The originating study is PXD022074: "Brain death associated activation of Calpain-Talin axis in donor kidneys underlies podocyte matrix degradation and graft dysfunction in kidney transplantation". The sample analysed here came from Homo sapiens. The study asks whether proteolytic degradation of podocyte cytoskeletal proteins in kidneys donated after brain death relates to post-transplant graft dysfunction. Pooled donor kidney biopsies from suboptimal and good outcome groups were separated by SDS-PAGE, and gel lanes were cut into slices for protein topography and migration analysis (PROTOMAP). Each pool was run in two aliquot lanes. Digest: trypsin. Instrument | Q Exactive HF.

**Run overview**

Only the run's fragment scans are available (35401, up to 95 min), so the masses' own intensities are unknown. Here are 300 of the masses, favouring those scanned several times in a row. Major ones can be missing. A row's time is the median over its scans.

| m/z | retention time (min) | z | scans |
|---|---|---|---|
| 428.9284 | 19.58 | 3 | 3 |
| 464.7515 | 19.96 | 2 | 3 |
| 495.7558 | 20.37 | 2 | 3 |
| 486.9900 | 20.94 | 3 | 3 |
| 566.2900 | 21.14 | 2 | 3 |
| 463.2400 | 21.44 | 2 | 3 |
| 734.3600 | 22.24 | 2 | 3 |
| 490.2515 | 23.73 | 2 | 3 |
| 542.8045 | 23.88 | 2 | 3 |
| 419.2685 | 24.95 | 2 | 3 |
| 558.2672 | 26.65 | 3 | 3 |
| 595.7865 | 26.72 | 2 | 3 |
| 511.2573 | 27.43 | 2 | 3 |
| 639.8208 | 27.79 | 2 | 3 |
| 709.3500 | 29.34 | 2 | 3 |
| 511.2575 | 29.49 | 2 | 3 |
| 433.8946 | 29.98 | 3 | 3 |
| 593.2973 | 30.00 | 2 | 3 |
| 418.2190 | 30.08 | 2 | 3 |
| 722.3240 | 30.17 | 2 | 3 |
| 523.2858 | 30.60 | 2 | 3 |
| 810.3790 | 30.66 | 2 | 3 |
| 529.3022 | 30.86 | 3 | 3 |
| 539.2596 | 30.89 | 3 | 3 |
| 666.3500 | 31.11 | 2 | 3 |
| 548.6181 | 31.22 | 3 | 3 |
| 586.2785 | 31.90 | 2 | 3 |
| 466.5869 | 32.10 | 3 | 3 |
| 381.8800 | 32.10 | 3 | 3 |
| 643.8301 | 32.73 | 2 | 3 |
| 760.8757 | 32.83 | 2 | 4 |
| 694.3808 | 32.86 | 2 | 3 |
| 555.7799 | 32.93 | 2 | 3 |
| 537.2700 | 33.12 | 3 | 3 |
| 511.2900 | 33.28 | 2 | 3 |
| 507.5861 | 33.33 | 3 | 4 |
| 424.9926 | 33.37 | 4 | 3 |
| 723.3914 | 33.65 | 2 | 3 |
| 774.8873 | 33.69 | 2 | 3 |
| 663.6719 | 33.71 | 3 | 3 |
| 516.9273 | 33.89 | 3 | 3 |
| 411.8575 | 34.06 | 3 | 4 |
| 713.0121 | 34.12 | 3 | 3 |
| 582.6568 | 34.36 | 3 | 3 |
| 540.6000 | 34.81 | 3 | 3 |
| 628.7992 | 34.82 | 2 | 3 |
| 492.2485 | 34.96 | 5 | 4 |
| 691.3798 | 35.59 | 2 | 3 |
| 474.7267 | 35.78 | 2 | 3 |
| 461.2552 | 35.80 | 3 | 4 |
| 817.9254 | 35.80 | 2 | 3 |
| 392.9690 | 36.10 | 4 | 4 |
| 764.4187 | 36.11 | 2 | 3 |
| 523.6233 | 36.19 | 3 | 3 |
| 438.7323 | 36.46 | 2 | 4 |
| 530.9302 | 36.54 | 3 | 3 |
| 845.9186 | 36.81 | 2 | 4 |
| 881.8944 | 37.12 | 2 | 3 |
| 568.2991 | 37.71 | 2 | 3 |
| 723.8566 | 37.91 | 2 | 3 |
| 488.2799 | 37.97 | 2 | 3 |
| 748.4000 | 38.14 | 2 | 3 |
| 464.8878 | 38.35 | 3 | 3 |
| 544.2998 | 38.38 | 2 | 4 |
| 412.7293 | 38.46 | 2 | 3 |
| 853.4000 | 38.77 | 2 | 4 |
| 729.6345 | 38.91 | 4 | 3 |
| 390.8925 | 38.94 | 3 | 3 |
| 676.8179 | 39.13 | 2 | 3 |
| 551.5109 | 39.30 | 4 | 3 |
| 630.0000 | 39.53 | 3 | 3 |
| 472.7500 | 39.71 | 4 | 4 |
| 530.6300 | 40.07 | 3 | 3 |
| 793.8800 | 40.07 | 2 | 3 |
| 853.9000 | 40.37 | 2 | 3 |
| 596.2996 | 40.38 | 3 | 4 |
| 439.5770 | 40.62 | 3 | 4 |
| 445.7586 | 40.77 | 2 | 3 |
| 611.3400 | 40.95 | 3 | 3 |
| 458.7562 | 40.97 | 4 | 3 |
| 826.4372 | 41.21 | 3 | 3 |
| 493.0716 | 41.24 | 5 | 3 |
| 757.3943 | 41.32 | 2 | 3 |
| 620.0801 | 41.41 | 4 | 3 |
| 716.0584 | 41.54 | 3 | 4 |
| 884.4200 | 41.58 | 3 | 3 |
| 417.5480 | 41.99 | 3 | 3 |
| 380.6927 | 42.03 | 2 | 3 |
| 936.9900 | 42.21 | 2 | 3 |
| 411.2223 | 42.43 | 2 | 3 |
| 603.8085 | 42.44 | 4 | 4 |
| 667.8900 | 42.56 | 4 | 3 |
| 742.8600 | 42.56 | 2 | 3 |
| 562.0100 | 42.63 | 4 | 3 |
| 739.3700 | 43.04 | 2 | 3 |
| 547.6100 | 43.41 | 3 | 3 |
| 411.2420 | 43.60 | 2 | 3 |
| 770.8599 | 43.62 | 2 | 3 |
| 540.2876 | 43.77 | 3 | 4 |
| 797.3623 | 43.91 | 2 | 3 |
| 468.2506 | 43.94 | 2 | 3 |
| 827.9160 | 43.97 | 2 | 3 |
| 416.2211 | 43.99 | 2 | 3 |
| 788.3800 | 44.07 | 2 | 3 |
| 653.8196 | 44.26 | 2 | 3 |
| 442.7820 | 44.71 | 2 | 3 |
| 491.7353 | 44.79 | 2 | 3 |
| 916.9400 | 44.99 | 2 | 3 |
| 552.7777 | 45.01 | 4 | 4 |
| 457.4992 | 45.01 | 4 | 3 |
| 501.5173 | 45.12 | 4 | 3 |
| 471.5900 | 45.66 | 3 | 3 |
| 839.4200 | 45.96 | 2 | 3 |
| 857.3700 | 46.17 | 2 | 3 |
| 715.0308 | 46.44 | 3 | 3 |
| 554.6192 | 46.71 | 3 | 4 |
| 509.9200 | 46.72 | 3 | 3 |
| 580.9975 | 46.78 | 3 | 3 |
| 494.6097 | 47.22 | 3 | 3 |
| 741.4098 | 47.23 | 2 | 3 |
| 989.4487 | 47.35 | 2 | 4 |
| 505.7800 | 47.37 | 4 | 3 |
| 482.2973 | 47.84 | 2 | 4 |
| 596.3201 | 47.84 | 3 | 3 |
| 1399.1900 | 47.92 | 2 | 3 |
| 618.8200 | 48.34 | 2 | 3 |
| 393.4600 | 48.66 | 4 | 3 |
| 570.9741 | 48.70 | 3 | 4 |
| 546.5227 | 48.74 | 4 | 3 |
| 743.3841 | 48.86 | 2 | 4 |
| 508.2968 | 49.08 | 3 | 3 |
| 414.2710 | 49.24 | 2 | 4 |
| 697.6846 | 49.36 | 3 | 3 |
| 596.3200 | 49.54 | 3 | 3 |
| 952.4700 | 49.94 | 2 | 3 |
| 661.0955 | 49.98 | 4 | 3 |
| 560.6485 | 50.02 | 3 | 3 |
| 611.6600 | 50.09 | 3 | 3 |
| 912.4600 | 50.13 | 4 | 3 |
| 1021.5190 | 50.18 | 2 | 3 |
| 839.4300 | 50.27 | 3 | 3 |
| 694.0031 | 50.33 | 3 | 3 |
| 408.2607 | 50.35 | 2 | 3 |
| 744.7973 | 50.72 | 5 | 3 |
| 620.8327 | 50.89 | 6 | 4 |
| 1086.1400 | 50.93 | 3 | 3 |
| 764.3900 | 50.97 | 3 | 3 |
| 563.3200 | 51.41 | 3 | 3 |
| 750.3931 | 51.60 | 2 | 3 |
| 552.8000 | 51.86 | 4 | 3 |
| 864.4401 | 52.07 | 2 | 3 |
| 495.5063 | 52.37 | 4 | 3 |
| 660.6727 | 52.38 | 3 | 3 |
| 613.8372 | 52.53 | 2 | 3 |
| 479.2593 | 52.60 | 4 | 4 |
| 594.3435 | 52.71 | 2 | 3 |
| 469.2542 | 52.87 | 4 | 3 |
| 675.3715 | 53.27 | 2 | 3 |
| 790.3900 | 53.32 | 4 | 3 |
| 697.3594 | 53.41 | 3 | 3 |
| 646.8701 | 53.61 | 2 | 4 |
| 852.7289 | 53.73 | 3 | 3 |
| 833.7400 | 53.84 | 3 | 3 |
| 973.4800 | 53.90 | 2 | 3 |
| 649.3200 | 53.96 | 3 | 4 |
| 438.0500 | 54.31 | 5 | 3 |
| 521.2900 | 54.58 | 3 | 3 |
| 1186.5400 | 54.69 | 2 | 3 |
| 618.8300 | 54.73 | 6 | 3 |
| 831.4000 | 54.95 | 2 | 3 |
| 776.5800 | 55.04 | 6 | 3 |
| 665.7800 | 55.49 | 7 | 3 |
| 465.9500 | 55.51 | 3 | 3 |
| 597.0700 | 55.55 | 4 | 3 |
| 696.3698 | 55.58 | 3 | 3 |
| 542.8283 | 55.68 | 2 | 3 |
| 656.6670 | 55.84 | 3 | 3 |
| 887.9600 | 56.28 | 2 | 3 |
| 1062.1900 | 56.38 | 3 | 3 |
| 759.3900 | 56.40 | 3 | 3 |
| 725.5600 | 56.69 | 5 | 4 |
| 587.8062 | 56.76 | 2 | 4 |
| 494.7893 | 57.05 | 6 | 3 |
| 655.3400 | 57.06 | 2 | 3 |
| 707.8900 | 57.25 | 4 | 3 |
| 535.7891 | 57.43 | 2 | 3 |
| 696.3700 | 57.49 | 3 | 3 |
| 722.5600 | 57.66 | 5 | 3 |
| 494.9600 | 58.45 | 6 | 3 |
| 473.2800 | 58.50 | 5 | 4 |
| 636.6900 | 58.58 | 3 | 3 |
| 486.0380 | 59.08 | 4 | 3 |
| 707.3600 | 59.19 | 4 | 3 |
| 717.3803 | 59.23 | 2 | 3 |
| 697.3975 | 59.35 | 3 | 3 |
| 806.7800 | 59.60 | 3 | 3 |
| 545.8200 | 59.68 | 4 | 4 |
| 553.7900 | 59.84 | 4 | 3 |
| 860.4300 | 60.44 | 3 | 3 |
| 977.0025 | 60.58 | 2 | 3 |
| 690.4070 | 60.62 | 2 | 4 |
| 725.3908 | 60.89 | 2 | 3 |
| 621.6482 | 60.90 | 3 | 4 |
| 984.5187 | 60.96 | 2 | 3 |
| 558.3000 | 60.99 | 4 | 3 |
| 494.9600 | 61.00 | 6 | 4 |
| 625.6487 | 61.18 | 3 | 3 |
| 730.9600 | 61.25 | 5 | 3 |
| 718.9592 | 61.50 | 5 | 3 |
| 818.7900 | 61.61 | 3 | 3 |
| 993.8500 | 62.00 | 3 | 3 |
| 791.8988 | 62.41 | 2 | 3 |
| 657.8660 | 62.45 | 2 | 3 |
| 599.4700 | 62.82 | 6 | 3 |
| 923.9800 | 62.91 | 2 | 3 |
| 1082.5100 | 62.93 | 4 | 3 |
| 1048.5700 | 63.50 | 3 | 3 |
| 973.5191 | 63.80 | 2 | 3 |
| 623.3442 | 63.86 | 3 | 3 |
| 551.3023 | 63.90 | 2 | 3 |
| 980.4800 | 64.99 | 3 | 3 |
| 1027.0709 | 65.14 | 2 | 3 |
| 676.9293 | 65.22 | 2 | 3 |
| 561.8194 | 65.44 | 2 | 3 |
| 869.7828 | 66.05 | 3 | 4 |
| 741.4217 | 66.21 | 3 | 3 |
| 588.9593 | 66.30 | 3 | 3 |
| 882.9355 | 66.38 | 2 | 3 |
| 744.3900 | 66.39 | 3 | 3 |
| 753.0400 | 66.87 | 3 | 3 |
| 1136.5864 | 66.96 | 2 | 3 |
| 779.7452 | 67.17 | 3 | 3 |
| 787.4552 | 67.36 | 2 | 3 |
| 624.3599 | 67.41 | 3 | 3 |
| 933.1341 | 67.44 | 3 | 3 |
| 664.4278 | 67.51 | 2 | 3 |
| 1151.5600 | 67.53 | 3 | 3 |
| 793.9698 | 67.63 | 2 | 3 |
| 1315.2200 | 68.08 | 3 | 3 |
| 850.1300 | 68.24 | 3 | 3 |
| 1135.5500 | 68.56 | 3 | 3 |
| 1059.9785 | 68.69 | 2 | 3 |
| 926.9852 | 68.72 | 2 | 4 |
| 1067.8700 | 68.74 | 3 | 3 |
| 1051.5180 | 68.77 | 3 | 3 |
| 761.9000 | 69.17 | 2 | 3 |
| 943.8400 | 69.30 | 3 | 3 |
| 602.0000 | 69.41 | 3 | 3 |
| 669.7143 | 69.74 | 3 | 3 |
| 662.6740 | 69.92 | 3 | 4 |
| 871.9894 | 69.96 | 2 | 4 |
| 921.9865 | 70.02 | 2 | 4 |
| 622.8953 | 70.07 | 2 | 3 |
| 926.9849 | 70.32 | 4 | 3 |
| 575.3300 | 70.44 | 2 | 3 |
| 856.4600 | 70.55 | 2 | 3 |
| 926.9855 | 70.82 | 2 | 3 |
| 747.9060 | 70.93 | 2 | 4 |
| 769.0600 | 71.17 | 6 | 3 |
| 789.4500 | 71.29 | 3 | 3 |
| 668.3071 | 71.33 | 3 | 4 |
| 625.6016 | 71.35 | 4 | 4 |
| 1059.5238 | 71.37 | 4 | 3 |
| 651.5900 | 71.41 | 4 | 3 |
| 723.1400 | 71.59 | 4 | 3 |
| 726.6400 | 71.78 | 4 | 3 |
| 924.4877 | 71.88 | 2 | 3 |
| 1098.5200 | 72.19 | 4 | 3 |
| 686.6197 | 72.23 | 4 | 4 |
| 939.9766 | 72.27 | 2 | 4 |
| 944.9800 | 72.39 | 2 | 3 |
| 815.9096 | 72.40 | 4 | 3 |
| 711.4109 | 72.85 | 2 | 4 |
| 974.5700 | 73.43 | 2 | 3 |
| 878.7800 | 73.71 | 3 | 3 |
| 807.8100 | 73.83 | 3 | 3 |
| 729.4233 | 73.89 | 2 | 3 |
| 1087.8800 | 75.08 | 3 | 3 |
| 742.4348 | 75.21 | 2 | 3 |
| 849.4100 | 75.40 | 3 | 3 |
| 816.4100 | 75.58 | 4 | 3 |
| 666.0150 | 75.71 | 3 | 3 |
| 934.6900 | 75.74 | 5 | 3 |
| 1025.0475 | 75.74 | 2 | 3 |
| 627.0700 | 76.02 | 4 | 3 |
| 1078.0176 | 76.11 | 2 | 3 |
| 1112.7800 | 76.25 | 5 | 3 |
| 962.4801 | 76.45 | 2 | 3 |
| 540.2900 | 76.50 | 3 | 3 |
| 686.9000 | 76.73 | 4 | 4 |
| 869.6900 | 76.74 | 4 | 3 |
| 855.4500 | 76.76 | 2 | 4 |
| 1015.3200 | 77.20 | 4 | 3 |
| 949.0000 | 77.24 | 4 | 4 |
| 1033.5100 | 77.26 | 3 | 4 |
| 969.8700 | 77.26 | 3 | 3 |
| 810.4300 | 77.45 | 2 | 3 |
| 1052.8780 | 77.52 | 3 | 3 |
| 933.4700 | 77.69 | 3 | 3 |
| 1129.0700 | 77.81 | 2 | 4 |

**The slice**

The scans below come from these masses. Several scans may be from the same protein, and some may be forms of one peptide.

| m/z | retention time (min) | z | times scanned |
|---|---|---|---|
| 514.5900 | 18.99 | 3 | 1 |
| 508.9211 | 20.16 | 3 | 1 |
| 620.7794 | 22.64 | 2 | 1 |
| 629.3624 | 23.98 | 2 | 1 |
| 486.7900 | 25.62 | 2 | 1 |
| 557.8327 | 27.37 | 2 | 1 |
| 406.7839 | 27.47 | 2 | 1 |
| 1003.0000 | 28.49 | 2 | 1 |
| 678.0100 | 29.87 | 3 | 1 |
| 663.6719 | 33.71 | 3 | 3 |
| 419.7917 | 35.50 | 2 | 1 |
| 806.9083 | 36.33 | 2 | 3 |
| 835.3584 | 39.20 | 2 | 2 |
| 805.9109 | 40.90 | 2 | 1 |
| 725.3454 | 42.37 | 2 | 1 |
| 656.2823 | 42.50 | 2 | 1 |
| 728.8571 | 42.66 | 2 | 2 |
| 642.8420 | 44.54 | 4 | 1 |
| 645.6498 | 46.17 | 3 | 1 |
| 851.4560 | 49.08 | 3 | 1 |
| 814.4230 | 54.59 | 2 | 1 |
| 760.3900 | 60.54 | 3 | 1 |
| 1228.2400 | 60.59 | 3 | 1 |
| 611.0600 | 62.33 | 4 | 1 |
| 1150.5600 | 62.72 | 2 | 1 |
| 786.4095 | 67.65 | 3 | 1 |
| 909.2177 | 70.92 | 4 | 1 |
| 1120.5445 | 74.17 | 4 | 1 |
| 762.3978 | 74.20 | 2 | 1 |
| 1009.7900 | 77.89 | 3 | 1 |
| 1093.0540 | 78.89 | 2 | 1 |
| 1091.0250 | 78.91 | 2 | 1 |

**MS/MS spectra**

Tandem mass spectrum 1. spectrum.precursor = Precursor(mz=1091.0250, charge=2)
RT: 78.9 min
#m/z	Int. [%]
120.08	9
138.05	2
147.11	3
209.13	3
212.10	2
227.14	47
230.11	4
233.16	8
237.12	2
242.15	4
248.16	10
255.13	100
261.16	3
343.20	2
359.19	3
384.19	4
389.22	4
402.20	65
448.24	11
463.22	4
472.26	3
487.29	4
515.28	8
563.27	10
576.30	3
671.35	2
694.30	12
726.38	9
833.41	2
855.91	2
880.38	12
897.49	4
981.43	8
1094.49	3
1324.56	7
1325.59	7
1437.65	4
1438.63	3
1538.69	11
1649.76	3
Best hit: [Delta:H(2)C(2)]-EVFIQTLDDLTWMDAETK (prob. 90%)
Protein: Neprilysin (MME, P08473)
Interpreted peaks:
mz,ion
120.08,imm. F
147.11,y1
212.10,int QT-H2O
227.14,a2
230.11,int QT
233.16,int FI-CO
237.12,b2-H2O
242.15,int IQ
248.16,y2
255.13,b2
261.16,int FI
343.20,int IQT
359.19,y3-H2O
384.19,b3-H2O
389.22,int FIQ
402.20,b3
448.24,y4
487.29,a4
515.28,b4
563.27,y5
694.30,y6
726.38,b6-H2O
880.38,y7
981.43,y8
1324.56,y11
1437.65,y12
1538.69,y13
1649.76,y14-NH3

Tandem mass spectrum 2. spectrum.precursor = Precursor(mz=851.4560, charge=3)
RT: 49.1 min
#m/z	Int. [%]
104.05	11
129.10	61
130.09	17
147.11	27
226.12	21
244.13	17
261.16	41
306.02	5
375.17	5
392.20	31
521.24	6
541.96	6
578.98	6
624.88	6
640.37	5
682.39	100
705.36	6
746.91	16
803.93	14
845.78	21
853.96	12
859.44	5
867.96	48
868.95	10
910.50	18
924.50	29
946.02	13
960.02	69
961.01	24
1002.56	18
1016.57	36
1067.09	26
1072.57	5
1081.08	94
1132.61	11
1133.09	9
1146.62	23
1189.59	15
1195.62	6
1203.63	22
Best hit: LIRQEERLPIDENQLALEMNK (prob. 99%)
Protein: Neprilysin (MME, P08473)
Interpreted peaks:
mz,ion
104.05,imm. M
129.10,y1-H2O
130.09,y1-NH3
147.11,y1
244.13,y2-NH3
261.16,y2
375.17,y3-NH3
392.20,y3
521.24,y4
624.88,b10++
640.37,b5
682.39,b11++
705.36,y6
746.91,b12++
803.93,b13++
845.78,parent-NH3+++
867.96,b14++
924.50,b15++
960.02,b16++
1016.57,b17++
1072.57,b18-NH3++
1081.08,b18++
1189.59,y10
1203.63,b20++

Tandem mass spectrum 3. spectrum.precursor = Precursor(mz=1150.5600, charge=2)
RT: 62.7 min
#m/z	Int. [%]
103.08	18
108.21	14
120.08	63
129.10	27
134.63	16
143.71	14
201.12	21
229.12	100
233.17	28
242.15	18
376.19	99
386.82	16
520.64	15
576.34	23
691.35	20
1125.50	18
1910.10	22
Best hit: EVFIQTLDDLTWM[Oxidation]DAETKK at M+1 (prob. 50%)
Protein: Neprilysin (MME, P08473), if the peptide is right
Interpreted peaks:
mz,ion
120.08,imm. F
129.10,y1-H2O
201.12,a2
229.12,b2
242.15,int IQ
376.19,b3
576.34,y5
691.35,y6

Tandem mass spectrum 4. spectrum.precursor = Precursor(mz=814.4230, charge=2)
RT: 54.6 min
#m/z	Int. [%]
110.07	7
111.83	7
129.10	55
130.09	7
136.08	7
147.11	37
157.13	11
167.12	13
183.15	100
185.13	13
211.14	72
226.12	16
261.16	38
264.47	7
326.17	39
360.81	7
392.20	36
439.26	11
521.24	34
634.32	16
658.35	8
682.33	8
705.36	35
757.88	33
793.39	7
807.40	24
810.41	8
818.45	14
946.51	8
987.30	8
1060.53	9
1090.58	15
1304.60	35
Relative to scan 2, the neutral mass is about 924.51 Da lighter. Shared peaks include that scan's y1, y2, y3, y4 and y6.
Best hit: LPIDENQLALEMNK (prob. 99%)
Protein: Neprilysin (MME, P08473)
Interpreted peaks:
mz,ion
129.10,y1-H2O
130.09,y1-NH3
147.11,y1
157.13,int LA-CO
183.15,a2
185.13,int LA
211.14,b2
261.16,y2
326.17,int PID
392.20,y3
439.26,b4
521.24,y4
634.32,y5
682.33,b6
705.36,y6
757.88,y13++
810.41,b7
818.45,y7
946.51,y8
1060.53,y9
1090.58,b10-NH3
1304.60,y11

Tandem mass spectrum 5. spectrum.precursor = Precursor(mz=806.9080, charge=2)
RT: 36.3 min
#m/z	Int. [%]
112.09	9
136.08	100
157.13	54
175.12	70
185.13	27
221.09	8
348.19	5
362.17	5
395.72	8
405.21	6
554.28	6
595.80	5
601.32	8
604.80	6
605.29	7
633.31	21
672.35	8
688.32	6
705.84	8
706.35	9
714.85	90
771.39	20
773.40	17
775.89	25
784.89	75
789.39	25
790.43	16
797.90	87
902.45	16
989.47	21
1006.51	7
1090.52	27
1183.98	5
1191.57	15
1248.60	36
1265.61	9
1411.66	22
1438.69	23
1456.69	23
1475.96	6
Best hit: ALYGTTSETATWRR (prob. 99%)
Protein: Neprilysin (MME, P08473)
Interpreted peaks:
mz,ion
112.09,imm. R-NH3
136.08,imm. Y
157.13,a2
175.12,y1
185.13,b2
221.09,int YG
348.19,b3
405.21,b4
554.28,y9++
595.80,y10-H2O++
601.32,y4-NH3
604.80,y10++
633.31,y11++
672.35,y5-NH3
705.84,y12-H2O++
706.35,y12-H2O++ isotope
714.85,y12++
771.39,y13++
773.40,y6-NH3
790.43,y6
797.90,parent-H2O++
902.45,y7-NH3
989.47,y8-NH3
1006.51,y8
1090.52,y9-NH3
1191.57,y10-NH3
1248.60,y11-NH3
1265.61,y11
1411.66,y12-NH3
1438.69,b13

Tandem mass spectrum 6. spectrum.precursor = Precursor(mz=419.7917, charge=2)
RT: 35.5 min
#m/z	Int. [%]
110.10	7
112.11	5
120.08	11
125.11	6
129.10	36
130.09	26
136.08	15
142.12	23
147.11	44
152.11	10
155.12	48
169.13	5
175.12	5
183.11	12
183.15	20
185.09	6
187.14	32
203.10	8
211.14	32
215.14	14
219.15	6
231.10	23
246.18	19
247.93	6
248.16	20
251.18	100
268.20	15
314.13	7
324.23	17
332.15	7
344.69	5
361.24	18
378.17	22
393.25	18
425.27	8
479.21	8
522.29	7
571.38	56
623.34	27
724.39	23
Best hit: [Delta:H(2)C(2)]-LKPILTK (prob. 85%)
Protein: Neprilysin (MME, P08473)
Interpreted peaks:
mz,ion
112.11,a1
129.10,y1-H2O
130.09,y1-NH3
147.11,y1
248.16,y2
251.18,b2-NH3
268.20,b2
324.23,int PIL
361.24,y3
425.27,int PILT
571.38,y5

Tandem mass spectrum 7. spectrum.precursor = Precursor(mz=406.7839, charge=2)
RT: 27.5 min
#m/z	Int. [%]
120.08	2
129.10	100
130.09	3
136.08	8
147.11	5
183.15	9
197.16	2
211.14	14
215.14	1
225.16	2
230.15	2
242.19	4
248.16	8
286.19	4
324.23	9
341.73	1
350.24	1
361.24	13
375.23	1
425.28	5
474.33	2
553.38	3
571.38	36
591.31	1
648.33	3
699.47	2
Relative to scan 6, this peptide measures about 26.02 Da lighter. The peaks in common include scan 6's y1, y2, y3 and y5. Shifted by that mass: scan 6's b2 to 242.19.
Best hit: LKPILTK (prob. 99%)
Protein: Neprilysin (MME, P08473)
Interpreted peaks:
mz,ion
129.10,y1-H2O
130.09,y1-NH3
147.11,y1
225.16,b2-NH3
230.15,y2-H2O
242.19,b2
248.16,y2
286.19,y5++
324.23,int PIL
341.73,y6-NH3++
350.24,y6++
361.24,y3
425.28,int PILT
474.33,y4
553.38,y5-H2O
571.38,y5
699.47,y6

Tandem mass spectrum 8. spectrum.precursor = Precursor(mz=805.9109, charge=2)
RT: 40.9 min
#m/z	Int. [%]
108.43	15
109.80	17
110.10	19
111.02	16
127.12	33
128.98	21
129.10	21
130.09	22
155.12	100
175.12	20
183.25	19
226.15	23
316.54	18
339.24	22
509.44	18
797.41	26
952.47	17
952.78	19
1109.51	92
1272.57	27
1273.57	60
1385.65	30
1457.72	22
Best hit: [Delta:H(2)C(2)]-KALYGTTSETATWR (prob. 40%)
Protein: Neprilysin (MME, P08473), if the peptide is right
Interpreted peaks:
mz,ion
127.12,a1
155.12,b1
175.12,y1
226.15,b2
339.24,b3
797.41,parent-NH3++
1109.51,y10
1272.57,y11
1385.65,y12

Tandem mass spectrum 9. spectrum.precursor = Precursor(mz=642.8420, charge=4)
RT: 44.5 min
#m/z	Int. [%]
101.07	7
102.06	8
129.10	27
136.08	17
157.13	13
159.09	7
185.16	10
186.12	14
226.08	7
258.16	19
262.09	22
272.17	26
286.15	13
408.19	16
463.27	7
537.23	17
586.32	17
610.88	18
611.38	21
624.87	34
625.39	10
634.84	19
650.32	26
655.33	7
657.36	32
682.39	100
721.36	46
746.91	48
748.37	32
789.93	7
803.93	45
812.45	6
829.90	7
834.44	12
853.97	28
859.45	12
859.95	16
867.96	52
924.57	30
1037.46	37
Compared with scan 2, this peptide measures about 15.99 Da heavier. The peaks in common include scan 2's b10++, b11++, b12++, b13++ and b14++. Shifted by that mass: scan 2's y3 to 408.19, y4 to 537.23, y6 to 721.36.
Best hit: LIRQEERLPIDENQLALEM[Oxidation]NK (prob. 99%)
Protein: Neprilysin (MME, P08473)
Interpreted peaks:
mz,ion
101.07,imm. Q
102.06,imm. E
129.10,y1-H2O
262.09,int M[Oxidation]N
408.19,y3
463.27,b7++
537.23,y4
586.32,y5-CH4SO
624.87,b10++
650.32,y5
657.36,y6-CH4SO
682.39,b11++
721.36,y6
746.91,b12++
803.93,b13++
834.44,y7
859.45,b14-NH3++
859.95,b14-NH3++ isotope
867.96,b14++

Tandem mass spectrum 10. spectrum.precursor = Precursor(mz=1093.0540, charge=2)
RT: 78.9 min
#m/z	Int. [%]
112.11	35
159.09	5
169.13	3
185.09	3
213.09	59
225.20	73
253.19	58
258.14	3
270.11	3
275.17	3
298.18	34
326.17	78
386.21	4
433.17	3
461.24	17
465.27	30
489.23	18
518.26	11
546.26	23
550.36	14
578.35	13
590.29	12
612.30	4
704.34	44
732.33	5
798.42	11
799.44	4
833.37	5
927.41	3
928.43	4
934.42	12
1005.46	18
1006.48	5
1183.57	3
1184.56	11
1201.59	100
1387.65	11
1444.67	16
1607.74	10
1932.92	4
Best hit: [Delta:H(2)C(2)]-LLPDIYGWPVATENWEQK (prob. 90%)
Protein: Neprilysin (MME, P08473)
Interpreted peaks:
mz,ion
112.11,a1
159.09,imm. W
185.09,int PD-CO
213.09,int PD
225.20,a2
253.19,b2
258.14,y2-NH3
275.17,y2
326.17,int LPD
386.21,y3-H2O
465.27,b4
489.23,int PDIY
546.26,int PDIYG
550.36,a5
578.35,b5
590.29,y4
612.30,int PVATEN
704.34,y5
732.33,int PDIYGW
833.37,y6
934.42,y7
1005.46,y8
1183.57,y10-H2O
1184.56,y10-NH3
1201.59,y10
1387.65,y11
1444.67,y12
1607.74,y13
1932.92,y16

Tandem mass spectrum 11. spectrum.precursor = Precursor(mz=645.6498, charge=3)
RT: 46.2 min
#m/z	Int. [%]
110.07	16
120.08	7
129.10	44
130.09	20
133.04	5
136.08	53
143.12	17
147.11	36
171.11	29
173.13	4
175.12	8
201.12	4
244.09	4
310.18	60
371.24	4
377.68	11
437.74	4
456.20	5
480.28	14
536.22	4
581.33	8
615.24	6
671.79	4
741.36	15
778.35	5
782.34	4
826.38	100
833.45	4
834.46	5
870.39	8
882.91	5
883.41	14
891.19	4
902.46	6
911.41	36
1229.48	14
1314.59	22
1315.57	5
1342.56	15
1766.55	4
Best hit: LGLPSRDYYEC[Carbamidomethyl]TGIYK (prob. 99%)
Protein: Neprilysin (MME, P08473)
Interpreted peaks:
mz,ion
129.10,y1-H2O
130.09,y1-NH3
133.04,imm. C(cam)
136.08,imm. Y
143.12,a2
147.11,y1
171.11,b2
310.18,y2
480.28,y4
581.33,y5
741.36,y6
782.34,int PSRDYY
826.38,y13++
870.39,y7
882.91,y14++
902.46,b8
911.41,y15++

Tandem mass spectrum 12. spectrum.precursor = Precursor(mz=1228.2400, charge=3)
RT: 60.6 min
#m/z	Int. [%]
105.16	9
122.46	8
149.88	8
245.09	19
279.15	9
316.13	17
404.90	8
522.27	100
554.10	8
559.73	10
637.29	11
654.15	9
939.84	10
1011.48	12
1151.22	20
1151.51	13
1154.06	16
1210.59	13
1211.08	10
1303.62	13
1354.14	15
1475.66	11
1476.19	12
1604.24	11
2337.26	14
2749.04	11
Best hit: TEPM[Oxidation]AWNETADLGLDIGAQGEPLGYRQDDPSYR at M+1 (prob. 65%); else TEPM[Oxidation]AWN[Deamidated]ETADLGLDIGAQGEPLGYRQDDPSYR (prob. 10%); else TEP[Oxidation]MAWNETADLGLDIGAQGEPLGYRQDDPSYR at M+1 (prob. 10%)
Protein: Catenin beta-1 (CTNNB1, P35222)
Interpreted peaks (first sequence):
mz,ion
245.09,int PM[Oxidation]
316.13,int PM[Oxidation]A
522.27,y4
637.29,y5
1011.48,y18++
1154.06,y21++
1210.59,y22++
1303.62,y24++
1354.14,y25++
1604.24,y29++

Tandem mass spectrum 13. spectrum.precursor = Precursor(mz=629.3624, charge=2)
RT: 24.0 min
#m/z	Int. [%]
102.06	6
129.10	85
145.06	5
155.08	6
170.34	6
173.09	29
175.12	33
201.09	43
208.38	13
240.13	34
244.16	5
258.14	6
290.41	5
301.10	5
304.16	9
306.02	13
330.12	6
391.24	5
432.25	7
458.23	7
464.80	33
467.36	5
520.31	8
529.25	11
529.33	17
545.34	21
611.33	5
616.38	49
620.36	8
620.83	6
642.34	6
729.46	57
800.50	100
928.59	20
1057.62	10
Best hit: AEEKALAIKER (prob. 99%)
Protein: Neprilysin (MME, P08473)
Interpreted peaks:
mz,ion
102.06,imm. E
173.09,a2
175.12,y1
201.09,b2
240.13,int EK-H2O
258.14,int EK
304.16,y2
330.12,b3
432.25,y3
458.23,b4
464.80,y8++
520.31,y9-H2O++
529.33,y9++
545.34,y4
616.38,y5
620.36,parent-H2O++
642.34,b6
729.46,y6
800.50,y7
928.59,y8
1057.62,y9

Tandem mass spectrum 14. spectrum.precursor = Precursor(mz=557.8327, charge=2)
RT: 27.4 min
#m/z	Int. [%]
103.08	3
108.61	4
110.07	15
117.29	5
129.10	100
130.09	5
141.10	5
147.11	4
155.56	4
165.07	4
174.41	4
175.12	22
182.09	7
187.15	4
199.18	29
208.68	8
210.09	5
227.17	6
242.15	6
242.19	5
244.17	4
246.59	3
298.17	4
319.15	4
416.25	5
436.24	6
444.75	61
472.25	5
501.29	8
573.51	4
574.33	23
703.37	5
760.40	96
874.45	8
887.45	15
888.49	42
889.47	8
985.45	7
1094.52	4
Best hit: LLKGESALQR (prob. 99%)
Protein: Arf-GAP with coiled-coil, ANK repeat and PH domain-containing protein 2 (ACAP2, Q15057)
Interpreted peaks:
mz,ion
175.12,y1
199.18,a2
227.17,b2
242.15,int LQ
242.19,int LK
416.25,y3
436.24,y8-NH3++
444.75,y8++
501.29,y9++
574.33,y5
703.37,y6
760.40,y7
888.49,y8

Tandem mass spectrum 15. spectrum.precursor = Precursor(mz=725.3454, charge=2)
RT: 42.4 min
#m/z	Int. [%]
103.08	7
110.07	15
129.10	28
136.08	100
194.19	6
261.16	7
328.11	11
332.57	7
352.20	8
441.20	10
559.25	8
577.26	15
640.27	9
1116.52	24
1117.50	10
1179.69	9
Best hit: IGYPDDIVSNDNK (prob. 90%)
Protein: Neprilysin (MME, P08473)
Interpreted peaks:
mz,ion
129.10,y1-H2O
136.08,imm. Y
261.16,y2
328.11,int PDD
441.20,int PDDI
559.25,y5-H2O
577.26,y5
1116.52,y10

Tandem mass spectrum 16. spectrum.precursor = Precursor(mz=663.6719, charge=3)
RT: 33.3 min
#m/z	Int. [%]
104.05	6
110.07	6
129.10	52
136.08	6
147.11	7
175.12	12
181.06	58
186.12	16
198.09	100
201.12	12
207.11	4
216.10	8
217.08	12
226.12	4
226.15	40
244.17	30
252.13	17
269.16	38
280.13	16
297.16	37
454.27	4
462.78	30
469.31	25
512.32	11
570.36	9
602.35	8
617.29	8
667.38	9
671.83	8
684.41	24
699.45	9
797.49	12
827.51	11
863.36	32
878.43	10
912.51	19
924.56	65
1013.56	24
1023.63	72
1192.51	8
Best hit: GKSESQMDITDINTPKPK (prob. 99%)
Protein: Neprilysin (MME, P08473)
Interpreted peaks:
mz,ion
104.05,imm. M
129.10,y1-H2O
147.11,y1
186.12,b2
226.15,y2-H2O
244.17,y2
469.31,y4
570.36,y5
617.29,b6
667.38,y6-NH3
684.41,y6
797.49,y7
863.36,b8
912.51,y8
1013.56,y9
1192.51,b11

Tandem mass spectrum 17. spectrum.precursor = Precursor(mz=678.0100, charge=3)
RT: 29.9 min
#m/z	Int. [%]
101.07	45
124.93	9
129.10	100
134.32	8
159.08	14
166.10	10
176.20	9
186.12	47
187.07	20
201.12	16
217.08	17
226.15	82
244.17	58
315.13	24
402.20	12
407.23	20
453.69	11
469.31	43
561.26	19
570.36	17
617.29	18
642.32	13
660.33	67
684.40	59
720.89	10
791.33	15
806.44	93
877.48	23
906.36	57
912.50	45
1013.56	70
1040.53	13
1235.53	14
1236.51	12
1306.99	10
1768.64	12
Best hit: no peptide assigned

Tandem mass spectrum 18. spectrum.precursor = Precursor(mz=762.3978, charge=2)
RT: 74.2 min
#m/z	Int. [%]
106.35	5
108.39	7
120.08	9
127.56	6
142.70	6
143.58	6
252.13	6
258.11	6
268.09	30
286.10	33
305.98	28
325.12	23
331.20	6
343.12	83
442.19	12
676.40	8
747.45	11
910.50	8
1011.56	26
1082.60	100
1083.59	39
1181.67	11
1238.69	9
Best hit: [Acetyl]-NEGVATYAAAVLFR (prob. 80%)
Protein: Catenin beta-1 (CTNNB1, P35222), if the peptide is right
Interpreted peaks:
mz,ion
120.08,imm. F
258.11,a2
268.09,b2-H2O
286.10,b2
325.12,b3-H2O
343.12,b3
442.19,b4
676.40,y6
747.45,y7
910.50,y8
1011.56,y9
1082.60,y10
1181.67,y11
1238.69,y12

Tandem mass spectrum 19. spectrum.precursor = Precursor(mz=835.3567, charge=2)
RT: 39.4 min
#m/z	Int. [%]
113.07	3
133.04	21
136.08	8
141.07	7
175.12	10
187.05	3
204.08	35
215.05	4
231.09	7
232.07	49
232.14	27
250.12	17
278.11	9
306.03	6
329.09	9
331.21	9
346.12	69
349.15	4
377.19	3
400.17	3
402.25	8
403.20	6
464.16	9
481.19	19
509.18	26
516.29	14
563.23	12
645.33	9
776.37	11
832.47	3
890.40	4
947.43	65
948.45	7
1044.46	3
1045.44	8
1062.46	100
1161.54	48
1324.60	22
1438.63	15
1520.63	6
Best hit: C[Carbamidomethyl]ANYVN[Deamidated]GNMENAVGR (prob. 99%)
Protein: Neprilysin (MME, P08473)
Interpreted peaks:
mz,ion
133.04,a1
136.08,imm. Y
175.12,y1
204.08,a2
232.07,b2
232.14,y2
250.12,int NY-CO
278.11,int NY
329.09,b3-NH3
331.21,y3
346.12,b3
349.15,int ANY
402.25,y4
481.19,a4
509.18,b4
516.29,y5
645.33,y6
776.37,y7
947.43,y9
1044.46,y10-H2O
1045.44,y10-NH3
1062.46,y10
1161.54,y11
1324.60,y12
1438.63,y13

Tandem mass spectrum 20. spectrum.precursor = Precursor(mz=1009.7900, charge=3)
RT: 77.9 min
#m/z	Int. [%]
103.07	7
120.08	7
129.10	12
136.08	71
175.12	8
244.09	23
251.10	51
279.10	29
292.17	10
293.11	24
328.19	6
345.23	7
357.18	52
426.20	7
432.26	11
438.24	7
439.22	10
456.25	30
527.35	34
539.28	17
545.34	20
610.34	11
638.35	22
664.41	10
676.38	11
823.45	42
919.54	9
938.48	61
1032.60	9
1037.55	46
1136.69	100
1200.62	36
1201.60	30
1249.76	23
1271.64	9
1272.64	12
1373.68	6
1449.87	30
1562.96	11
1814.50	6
Best hit: DYYEC[Carbamidomethyl]TGIYKEAC[Carbamidomethyl]TAYVDFMISVAR at M+2 (prob. 90%)
Protein: Neprilysin (MME, P08473)
Interpreted peaks:
mz,ion
120.08,imm. F
136.08,imm. Y
175.12,y1
251.10,a2
279.10,b2
292.17,int YK
293.11,int YE
345.23,y3
432.26,y4
545.34,y5
676.38,y6
823.45,y7
938.48,y8
1037.55,y9
1200.62,y10
1271.64,y11
1272.64,y11 isotope

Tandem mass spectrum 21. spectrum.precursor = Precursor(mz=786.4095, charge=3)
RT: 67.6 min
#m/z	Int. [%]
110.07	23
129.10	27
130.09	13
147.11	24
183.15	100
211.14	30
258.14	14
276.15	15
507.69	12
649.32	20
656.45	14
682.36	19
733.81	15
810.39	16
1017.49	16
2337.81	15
Best hit: LPIDENQLALEMNKVMELEK (prob. 90%)
Protein: Neprilysin (MME, P08473)
Interpreted peaks:
mz,ion
129.10,y1-H2O
130.09,y1-NH3
147.11,y1
183.15,a2
211.14,b2
258.14,y2-H2O
276.15,y2
649.32,y5
682.36,y11++
810.39,b7
1017.49,y17++

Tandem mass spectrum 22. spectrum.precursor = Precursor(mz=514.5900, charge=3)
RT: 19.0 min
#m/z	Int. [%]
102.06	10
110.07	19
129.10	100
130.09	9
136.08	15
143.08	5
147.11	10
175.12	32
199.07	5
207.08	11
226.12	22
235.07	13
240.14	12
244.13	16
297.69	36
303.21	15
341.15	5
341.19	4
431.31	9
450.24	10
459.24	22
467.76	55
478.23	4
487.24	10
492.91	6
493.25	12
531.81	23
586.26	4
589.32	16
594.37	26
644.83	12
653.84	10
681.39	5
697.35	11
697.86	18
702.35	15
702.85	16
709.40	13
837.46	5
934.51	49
Best hit: M[Oxidation]SEDKPQDYKKR at M+1 (prob. 99%)
Protein: Catenin beta-1 (CTNNB1, P35222)
Interpreted peaks:
mz,ion
102.06,imm. E
136.08,imm. Y
175.12,y1
207.08,a2
226.12,int PQ
235.07,b2
244.13,int DK
297.69,y4++
303.21,y2
341.15,int PQD
431.31,y3
459.24,y7-NH3++
467.76,y7++
531.81,y8++
589.32,y9++
594.37,y4
644.83,y10-H2O++
653.84,y10++
697.35,y11++
697.86,y11++ isotope
709.40,y5
837.46,y6
934.51,y7

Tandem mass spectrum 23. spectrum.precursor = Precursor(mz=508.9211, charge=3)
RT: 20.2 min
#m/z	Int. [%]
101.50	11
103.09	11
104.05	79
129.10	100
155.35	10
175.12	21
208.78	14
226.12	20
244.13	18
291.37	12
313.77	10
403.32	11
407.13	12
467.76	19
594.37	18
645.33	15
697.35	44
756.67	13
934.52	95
Best hit: MSEDKPQDYKKR (prob. 90%)
Protein: Catenin beta-1 (CTNNB1, P35222)
Interpreted peaks:
mz,ion
104.05,imm. M
175.12,y1
226.12,int PQ
244.13,int DK
467.76,y7++
594.37,y4
645.33,y10-NH3++
697.35,y11++
934.52,y7

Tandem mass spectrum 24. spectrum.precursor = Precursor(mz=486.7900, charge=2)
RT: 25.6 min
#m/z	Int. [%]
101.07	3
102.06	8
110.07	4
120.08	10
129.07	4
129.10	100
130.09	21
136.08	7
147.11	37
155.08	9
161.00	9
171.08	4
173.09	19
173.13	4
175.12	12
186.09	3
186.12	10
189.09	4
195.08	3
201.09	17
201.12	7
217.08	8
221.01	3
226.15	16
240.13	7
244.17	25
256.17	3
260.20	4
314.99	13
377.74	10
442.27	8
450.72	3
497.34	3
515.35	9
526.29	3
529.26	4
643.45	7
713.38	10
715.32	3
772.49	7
Relative to scan 13, the neutral mass is about 285.14 Da lighter. Shared peaks include scan 13's b2. Moved by the same mass: scan 13's y3 to 147.11 (y1 here), y4 to 260.20 (y2 here), y7 to 515.35 (y5 here), y8 to 643.45 (y6 here), y9 to 772.49 (y7 here).
Best hit: AEEKALAIK (prob. 99%)
Protein: Neprilysin (MME, P08473)
Interpreted peaks:
mz,ion
102.06,imm. E
129.10,y1-H2O
130.09,y1-NH3
147.11,y1
173.09,a2
201.09,b2
256.17,int ALA
260.20,y2
377.74,y7-H2O++
442.27,y8-H2O++
515.35,y5
529.26,b5
643.45,y6
713.38,b7
772.49,y7

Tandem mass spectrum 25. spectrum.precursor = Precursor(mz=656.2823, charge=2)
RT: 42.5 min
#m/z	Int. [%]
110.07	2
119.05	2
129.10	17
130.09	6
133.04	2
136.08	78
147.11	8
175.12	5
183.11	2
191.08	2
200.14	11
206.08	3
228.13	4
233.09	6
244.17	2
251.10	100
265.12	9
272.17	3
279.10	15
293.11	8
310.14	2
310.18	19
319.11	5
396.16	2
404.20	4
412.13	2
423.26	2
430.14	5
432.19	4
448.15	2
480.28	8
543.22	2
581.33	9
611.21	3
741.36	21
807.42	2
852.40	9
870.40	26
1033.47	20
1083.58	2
Relative to scan 11, the neutral mass is about 623.38 Da lighter. The peaks in common include scan 11's y1, y2, y4, y5, y6 and y7.
Best hit: DYYEC[Carbamidomethyl]TGIYK (prob. 99%)
Protein: Neprilysin (MME, P08473)
Interpreted peaks:
mz,ion
129.10,y1-H2O
130.09,y1-NH3
133.04,imm. C(cam)
136.08,imm. Y
147.11,y1
251.10,a2
265.12,int YE-CO
279.10,b2
293.11,int YE
310.18,y2
319.11,int C[Carbamidomethyl]TG
423.26,y3
432.19,int C[Carbamidomethyl]TGI
448.15,int EC[Carbamidomethyl]TG
480.28,y4
581.33,y5
741.36,y6
852.40,y7-H2O
870.40,y7
1033.47,y8

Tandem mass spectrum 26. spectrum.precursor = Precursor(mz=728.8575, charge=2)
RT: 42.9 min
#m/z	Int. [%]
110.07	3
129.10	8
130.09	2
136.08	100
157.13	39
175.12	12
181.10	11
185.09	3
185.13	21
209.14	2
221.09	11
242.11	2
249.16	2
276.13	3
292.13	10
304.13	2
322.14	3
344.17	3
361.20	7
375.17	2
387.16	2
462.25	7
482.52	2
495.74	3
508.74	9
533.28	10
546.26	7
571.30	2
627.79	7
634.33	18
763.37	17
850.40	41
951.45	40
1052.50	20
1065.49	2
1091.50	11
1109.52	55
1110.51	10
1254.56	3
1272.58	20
Compared with scan 5, the neutral mass is about 156.10 Da lighter. The peaks in common include that scan's b2 and y1. Moved by the same mass: that scan's y6 to 634.33 (y5 here), y8 to 850.40 (y7 here), y11 to 1109.52 (y10 here).
Best hit: ALYGTTSETATWR (prob. 99%)
Protein: Neprilysin (MME, P08473)
Interpreted peaks:
mz,ion
136.08,imm. Y
157.13,a2
175.12,y1
185.13,b2
221.09,int YG
304.13,int YGT-H2O
322.14,int YGT
344.17,y2-NH3
361.20,y2
462.25,y3
533.28,y4
546.26,y10-H2O++
627.79,y11-H2O++
634.33,y5
763.37,y6
850.40,y7
951.45,y8
1052.50,y9
1109.52,y10
1272.58,y11

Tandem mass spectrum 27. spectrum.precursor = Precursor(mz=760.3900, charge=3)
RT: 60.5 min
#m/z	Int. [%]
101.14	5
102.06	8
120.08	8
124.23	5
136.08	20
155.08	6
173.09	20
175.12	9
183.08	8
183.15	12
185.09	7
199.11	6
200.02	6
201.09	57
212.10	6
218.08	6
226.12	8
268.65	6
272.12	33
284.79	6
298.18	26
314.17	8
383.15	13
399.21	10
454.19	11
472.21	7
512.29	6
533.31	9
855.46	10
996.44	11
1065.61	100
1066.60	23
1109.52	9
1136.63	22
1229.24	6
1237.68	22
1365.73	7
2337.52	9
Best hit: EAAEAIEAEGATAPLTELLHSR (prob. 99%)
Protein: Catenin beta-1 (CTNNB1, P35222)
Interpreted peaks:
mz,ion
102.06,a1
173.09,a2
175.12,y1
183.08,b2-H2O
201.09,b2
272.12,b3
314.17,int EAI
383.15,b4-H2O
399.21,y3
454.19,b5-H2O
472.21,b5
512.29,y4
533.31,y9++
855.46,y7
1065.61,y9
1136.63,y10
1237.68,y11
1365.73,y13

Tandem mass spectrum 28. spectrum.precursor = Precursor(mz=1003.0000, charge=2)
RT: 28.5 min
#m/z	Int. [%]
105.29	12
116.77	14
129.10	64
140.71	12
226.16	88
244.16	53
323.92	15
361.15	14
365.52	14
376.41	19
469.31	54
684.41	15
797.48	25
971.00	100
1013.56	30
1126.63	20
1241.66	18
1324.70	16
Against scan 16, this peptide measures about 15.99 Da heavier. The peaks in common include scan 16's y2, y4, y6, y7 and y9.
Best hit: GKSESQM[Oxidation]DITDINTPKPK (prob. 90%)
Protein: Neprilysin (MME, P08473)
Interpreted peaks:
mz,ion
129.10,y1-H2O
226.16,y2-H2O
244.16,y2
469.31,y4
684.41,y6
797.48,y7
971.00,parent-CH4SO++
1013.56,y9
1126.63,y10
1241.66,y11
1324.70,y12-CH4SO

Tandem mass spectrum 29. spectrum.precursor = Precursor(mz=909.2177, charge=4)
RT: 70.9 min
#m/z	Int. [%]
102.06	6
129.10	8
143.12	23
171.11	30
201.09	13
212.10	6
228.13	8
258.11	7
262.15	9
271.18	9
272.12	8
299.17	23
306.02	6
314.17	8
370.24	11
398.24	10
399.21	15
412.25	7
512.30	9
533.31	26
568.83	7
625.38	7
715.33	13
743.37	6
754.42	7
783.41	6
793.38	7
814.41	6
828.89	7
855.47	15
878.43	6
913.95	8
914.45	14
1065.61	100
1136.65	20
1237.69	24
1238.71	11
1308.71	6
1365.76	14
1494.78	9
Relative to scan 27, the neutral mass is about 1354.69 Da heavier. Shared peaks include scan 27's y3, y4, y7, y9, y9++, y10, y11 and y13.
Best hit: VAAGVLC[Carbamidomethyl]ELAQDKEAAEAIEAEGATAPLTELLHSR (prob. 99%)
Protein: Catenin beta-1 (CTNNB1, P35222)
Interpreted peaks:
mz,ion
102.06,imm. E
143.12,a2
171.11,b2
201.09,int EA
228.13,int AGV
258.11,int AEG
262.15,y2
271.18,a4
272.12,int EAA
299.17,b4
314.17,int ELA
370.24,a5
398.24,b5
399.21,y3
512.30,y4
533.31,y9++
568.83,y10++
625.38,y5
754.42,y6
783.41,y15++
855.47,y7
878.43,b17++
913.95,b18++
914.45,b18++ isotope
1065.61,y9
1136.65,y10
1237.69,y11
1308.71,y12
1365.76,y13
1494.78,y14

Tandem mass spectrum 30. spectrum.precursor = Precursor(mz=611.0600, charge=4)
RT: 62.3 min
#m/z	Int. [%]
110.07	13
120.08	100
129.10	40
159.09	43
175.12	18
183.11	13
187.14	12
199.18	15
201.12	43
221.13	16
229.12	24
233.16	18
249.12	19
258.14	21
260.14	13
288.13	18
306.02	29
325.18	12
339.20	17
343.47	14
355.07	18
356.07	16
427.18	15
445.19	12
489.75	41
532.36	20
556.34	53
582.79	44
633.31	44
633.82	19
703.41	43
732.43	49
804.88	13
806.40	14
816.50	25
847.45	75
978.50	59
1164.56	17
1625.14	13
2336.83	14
Best hit: EVFIQTLDDLTWMDAETKKR at M+2 (prob. 75%); else EVFIQ[Deamidated]TLDDLTWMDAETKKR at M+1 (prob. 15%)
Protein: Neprilysin (MME, P08473)
Interpreted peaks (first sequence):
mz,ion
120.08,imm. F
159.09,imm. W
175.12,y1
201.12,a2
229.12,b2
260.14,int TW-CO
288.13,int TW
445.19,int TLDD
489.75,y8++
532.36,y4
582.79,y9++
633.31,y10++
732.43,y6
804.88,y13++
847.45,y7
978.50,y8
1164.56,y9

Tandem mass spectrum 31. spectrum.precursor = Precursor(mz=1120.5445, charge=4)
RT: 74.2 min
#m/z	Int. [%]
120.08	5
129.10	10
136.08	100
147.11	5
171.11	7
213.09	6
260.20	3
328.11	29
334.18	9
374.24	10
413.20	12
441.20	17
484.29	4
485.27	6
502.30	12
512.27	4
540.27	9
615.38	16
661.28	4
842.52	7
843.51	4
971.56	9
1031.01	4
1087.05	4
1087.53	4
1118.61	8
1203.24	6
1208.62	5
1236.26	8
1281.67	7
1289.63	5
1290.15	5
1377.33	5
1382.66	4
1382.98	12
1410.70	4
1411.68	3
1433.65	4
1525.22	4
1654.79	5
Best hit: IGYPDDIVSNDNKLNNEYLELNYKEDEYFENIIQNLK (prob. 90%)
Protein: Neprilysin (MME, P08473)
Interpreted peaks:
mz,ion
120.08,imm. F
129.10,y1-H2O
136.08,imm. Y
147.11,y1
171.11,b2
213.09,int PD
260.20,y2
328.11,int PDD
334.18,b3
374.24,y3
441.20,int PDDI
484.29,y4-H2O
485.27,y4-NH3
502.30,y4
540.27,int PDDIV
615.38,y5
661.28,b6
842.52,y7
971.56,y8
1087.05,y17++
1118.61,y9
1281.67,y10
1289.63,y20++
1382.66,y34+++
1382.98,y34+++ isotope
1410.70,y11
1654.79,y13

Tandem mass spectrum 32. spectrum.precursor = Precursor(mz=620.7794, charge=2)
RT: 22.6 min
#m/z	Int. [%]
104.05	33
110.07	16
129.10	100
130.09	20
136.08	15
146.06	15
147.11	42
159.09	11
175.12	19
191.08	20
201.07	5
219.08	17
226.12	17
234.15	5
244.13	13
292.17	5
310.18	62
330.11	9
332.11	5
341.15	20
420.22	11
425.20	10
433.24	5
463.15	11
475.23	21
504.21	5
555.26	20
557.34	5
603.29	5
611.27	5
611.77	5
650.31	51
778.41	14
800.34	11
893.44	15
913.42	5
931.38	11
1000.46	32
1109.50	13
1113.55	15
Compared with scan 23, the neutral mass is about 284.20 Da lighter. Moved by the same mass, divided by the ion's charge: that scan's y4 to 310.18 (y2 here), y7 to 650.31 (y5 here), y11++ to 555.26 (y9++ here).
Best hit: MSEDKPQDYK (prob. 99%)
Protein: Catenin beta-1 (CTNNB1, P35222)
Interpreted peaks:
mz,ion
104.05,imm. M
129.10,y1-H2O
130.09,y1-NH3
136.08,imm. Y
147.11,y1
191.08,a2
201.07,b2-H2O
219.08,b2
226.12,int PQ
244.13,int DK
292.17,y2-H2O
310.18,y2
330.11,b3-H2O
332.11,int SED
341.15,int PQD
425.20,y3
463.15,b4
504.21,int PQDY
555.26,y9++
611.77,parent-H2O++
650.31,y5
778.41,y6
893.44,y7
931.38,b8
1109.50,y9

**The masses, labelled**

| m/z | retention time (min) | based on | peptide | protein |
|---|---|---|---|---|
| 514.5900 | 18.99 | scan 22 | M[Oxidation]SEDKPQDYKKR at M+1 | CTNNB1 |
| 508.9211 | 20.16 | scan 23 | MSEDKPQDYKKR | CTNNB1 |
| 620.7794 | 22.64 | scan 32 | MSEDKPQDYK | CTNNB1 |
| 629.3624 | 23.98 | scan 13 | AEEKALAIKER | MME |
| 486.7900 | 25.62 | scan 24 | AEEKALAIK | MME |
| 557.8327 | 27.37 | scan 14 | LLKGESALQR | ACAP2 |
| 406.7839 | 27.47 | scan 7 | LKPILTK | MME |
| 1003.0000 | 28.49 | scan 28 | GKSESQM[Oxidation]DITDINTPKPK | MME |
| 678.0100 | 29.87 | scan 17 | unknown | - |
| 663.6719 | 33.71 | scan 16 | GKSESQMDITDINTPKPK | MME |
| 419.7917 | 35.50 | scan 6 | [Delta:H(2)C(2)]-LKPILTK | MME |
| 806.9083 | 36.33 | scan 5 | ALYGTTSETATWRR | MME |
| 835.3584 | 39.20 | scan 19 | C[Carbamidomethyl]ANYVN[Deamidated]GNMENAVGR | MME |
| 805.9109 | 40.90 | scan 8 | [Delta:H(2)C(2)]-KALYGTTSETATWR (only a guess) | MME, if the peptide is right |
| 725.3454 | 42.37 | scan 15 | IGYPDDIVSNDNK | MME |
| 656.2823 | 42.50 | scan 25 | DYYEC[Carbamidomethyl]TGIYK | MME |
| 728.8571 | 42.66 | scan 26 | ALYGTTSETATWR | MME |
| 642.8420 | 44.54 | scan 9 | LIRQEERLPIDENQLALEM[Oxidation]NK | MME |
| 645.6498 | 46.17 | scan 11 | LGLPSRDYYEC[Carbamidomethyl]TGIYK | MME |
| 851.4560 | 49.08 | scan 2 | LIRQEERLPIDENQLALEMNK | MME |
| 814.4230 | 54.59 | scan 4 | LPIDENQLALEMNK | MME |
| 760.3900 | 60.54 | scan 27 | EAAEAIEAEGATAPLTELLHSR | CTNNB1 |
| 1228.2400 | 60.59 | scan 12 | TEPM[Oxidation]AWNETADLGLDIGAQGEPLGYRQDDPSYR at M+1 (modification uncertain) | CTNNB1 |
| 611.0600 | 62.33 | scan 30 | EVFIQTLDDLTWMDAETKKR at M+2 (uncertain) | MME |
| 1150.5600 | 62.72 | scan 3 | EVFIQTLDDLTWM[Oxidation]DAETKK at M+1 (uncertain) | MME, if the peptide is right |
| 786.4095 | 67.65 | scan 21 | LPIDENQLALEMNKVMELEK | MME |
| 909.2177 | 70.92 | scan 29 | VAAGVLC[Carbamidomethyl]ELAQDKEAAEAIEAEGATAPLTELLHSR | CTNNB1 |
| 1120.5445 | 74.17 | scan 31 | IGYPDDIVSNDNKLNNEYLELNYKEDEYFENIIQNLK | MME |
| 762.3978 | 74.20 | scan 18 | [Acetyl]-NEGVATYAAAVLFR (uncertain) | CTNNB1, if the peptide is right |
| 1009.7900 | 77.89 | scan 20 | DYYEC[Carbamidomethyl]TGIYKEAC[Carbamidomethyl]TAYVDFMISVAR at M+2 | MME |
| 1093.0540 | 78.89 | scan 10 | [Delta:H(2)C(2)]-LLPDIYGWPVATENWEQK | MME |
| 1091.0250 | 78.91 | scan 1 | [Delta:H(2)C(2)]-EVFIQTLDDLTWMDAETK | MME |

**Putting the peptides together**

- Scans 1, 2, 4, 5, 6, 7, 9, 10, 11, 13, 15, 16, 19, 20, 21, 24, 25, 26, 28, 30 and 31: 18 peptides of Neprilysin (MME, P08473). These scans cover residues 2-19, 160-177, 224-281, 355-361, 397-425 and 449-516 of its 750 residues. Scans 3 and 8 may belong here too.
- Scans 12, 22, 23, 27, 29 and 32: 5 peptides of Catenin beta-1 (CTNNB1, P35222). These scans cover residues 613-647, 662-673 and 685-717 of its 781 residues. Scan 18 may belong here too.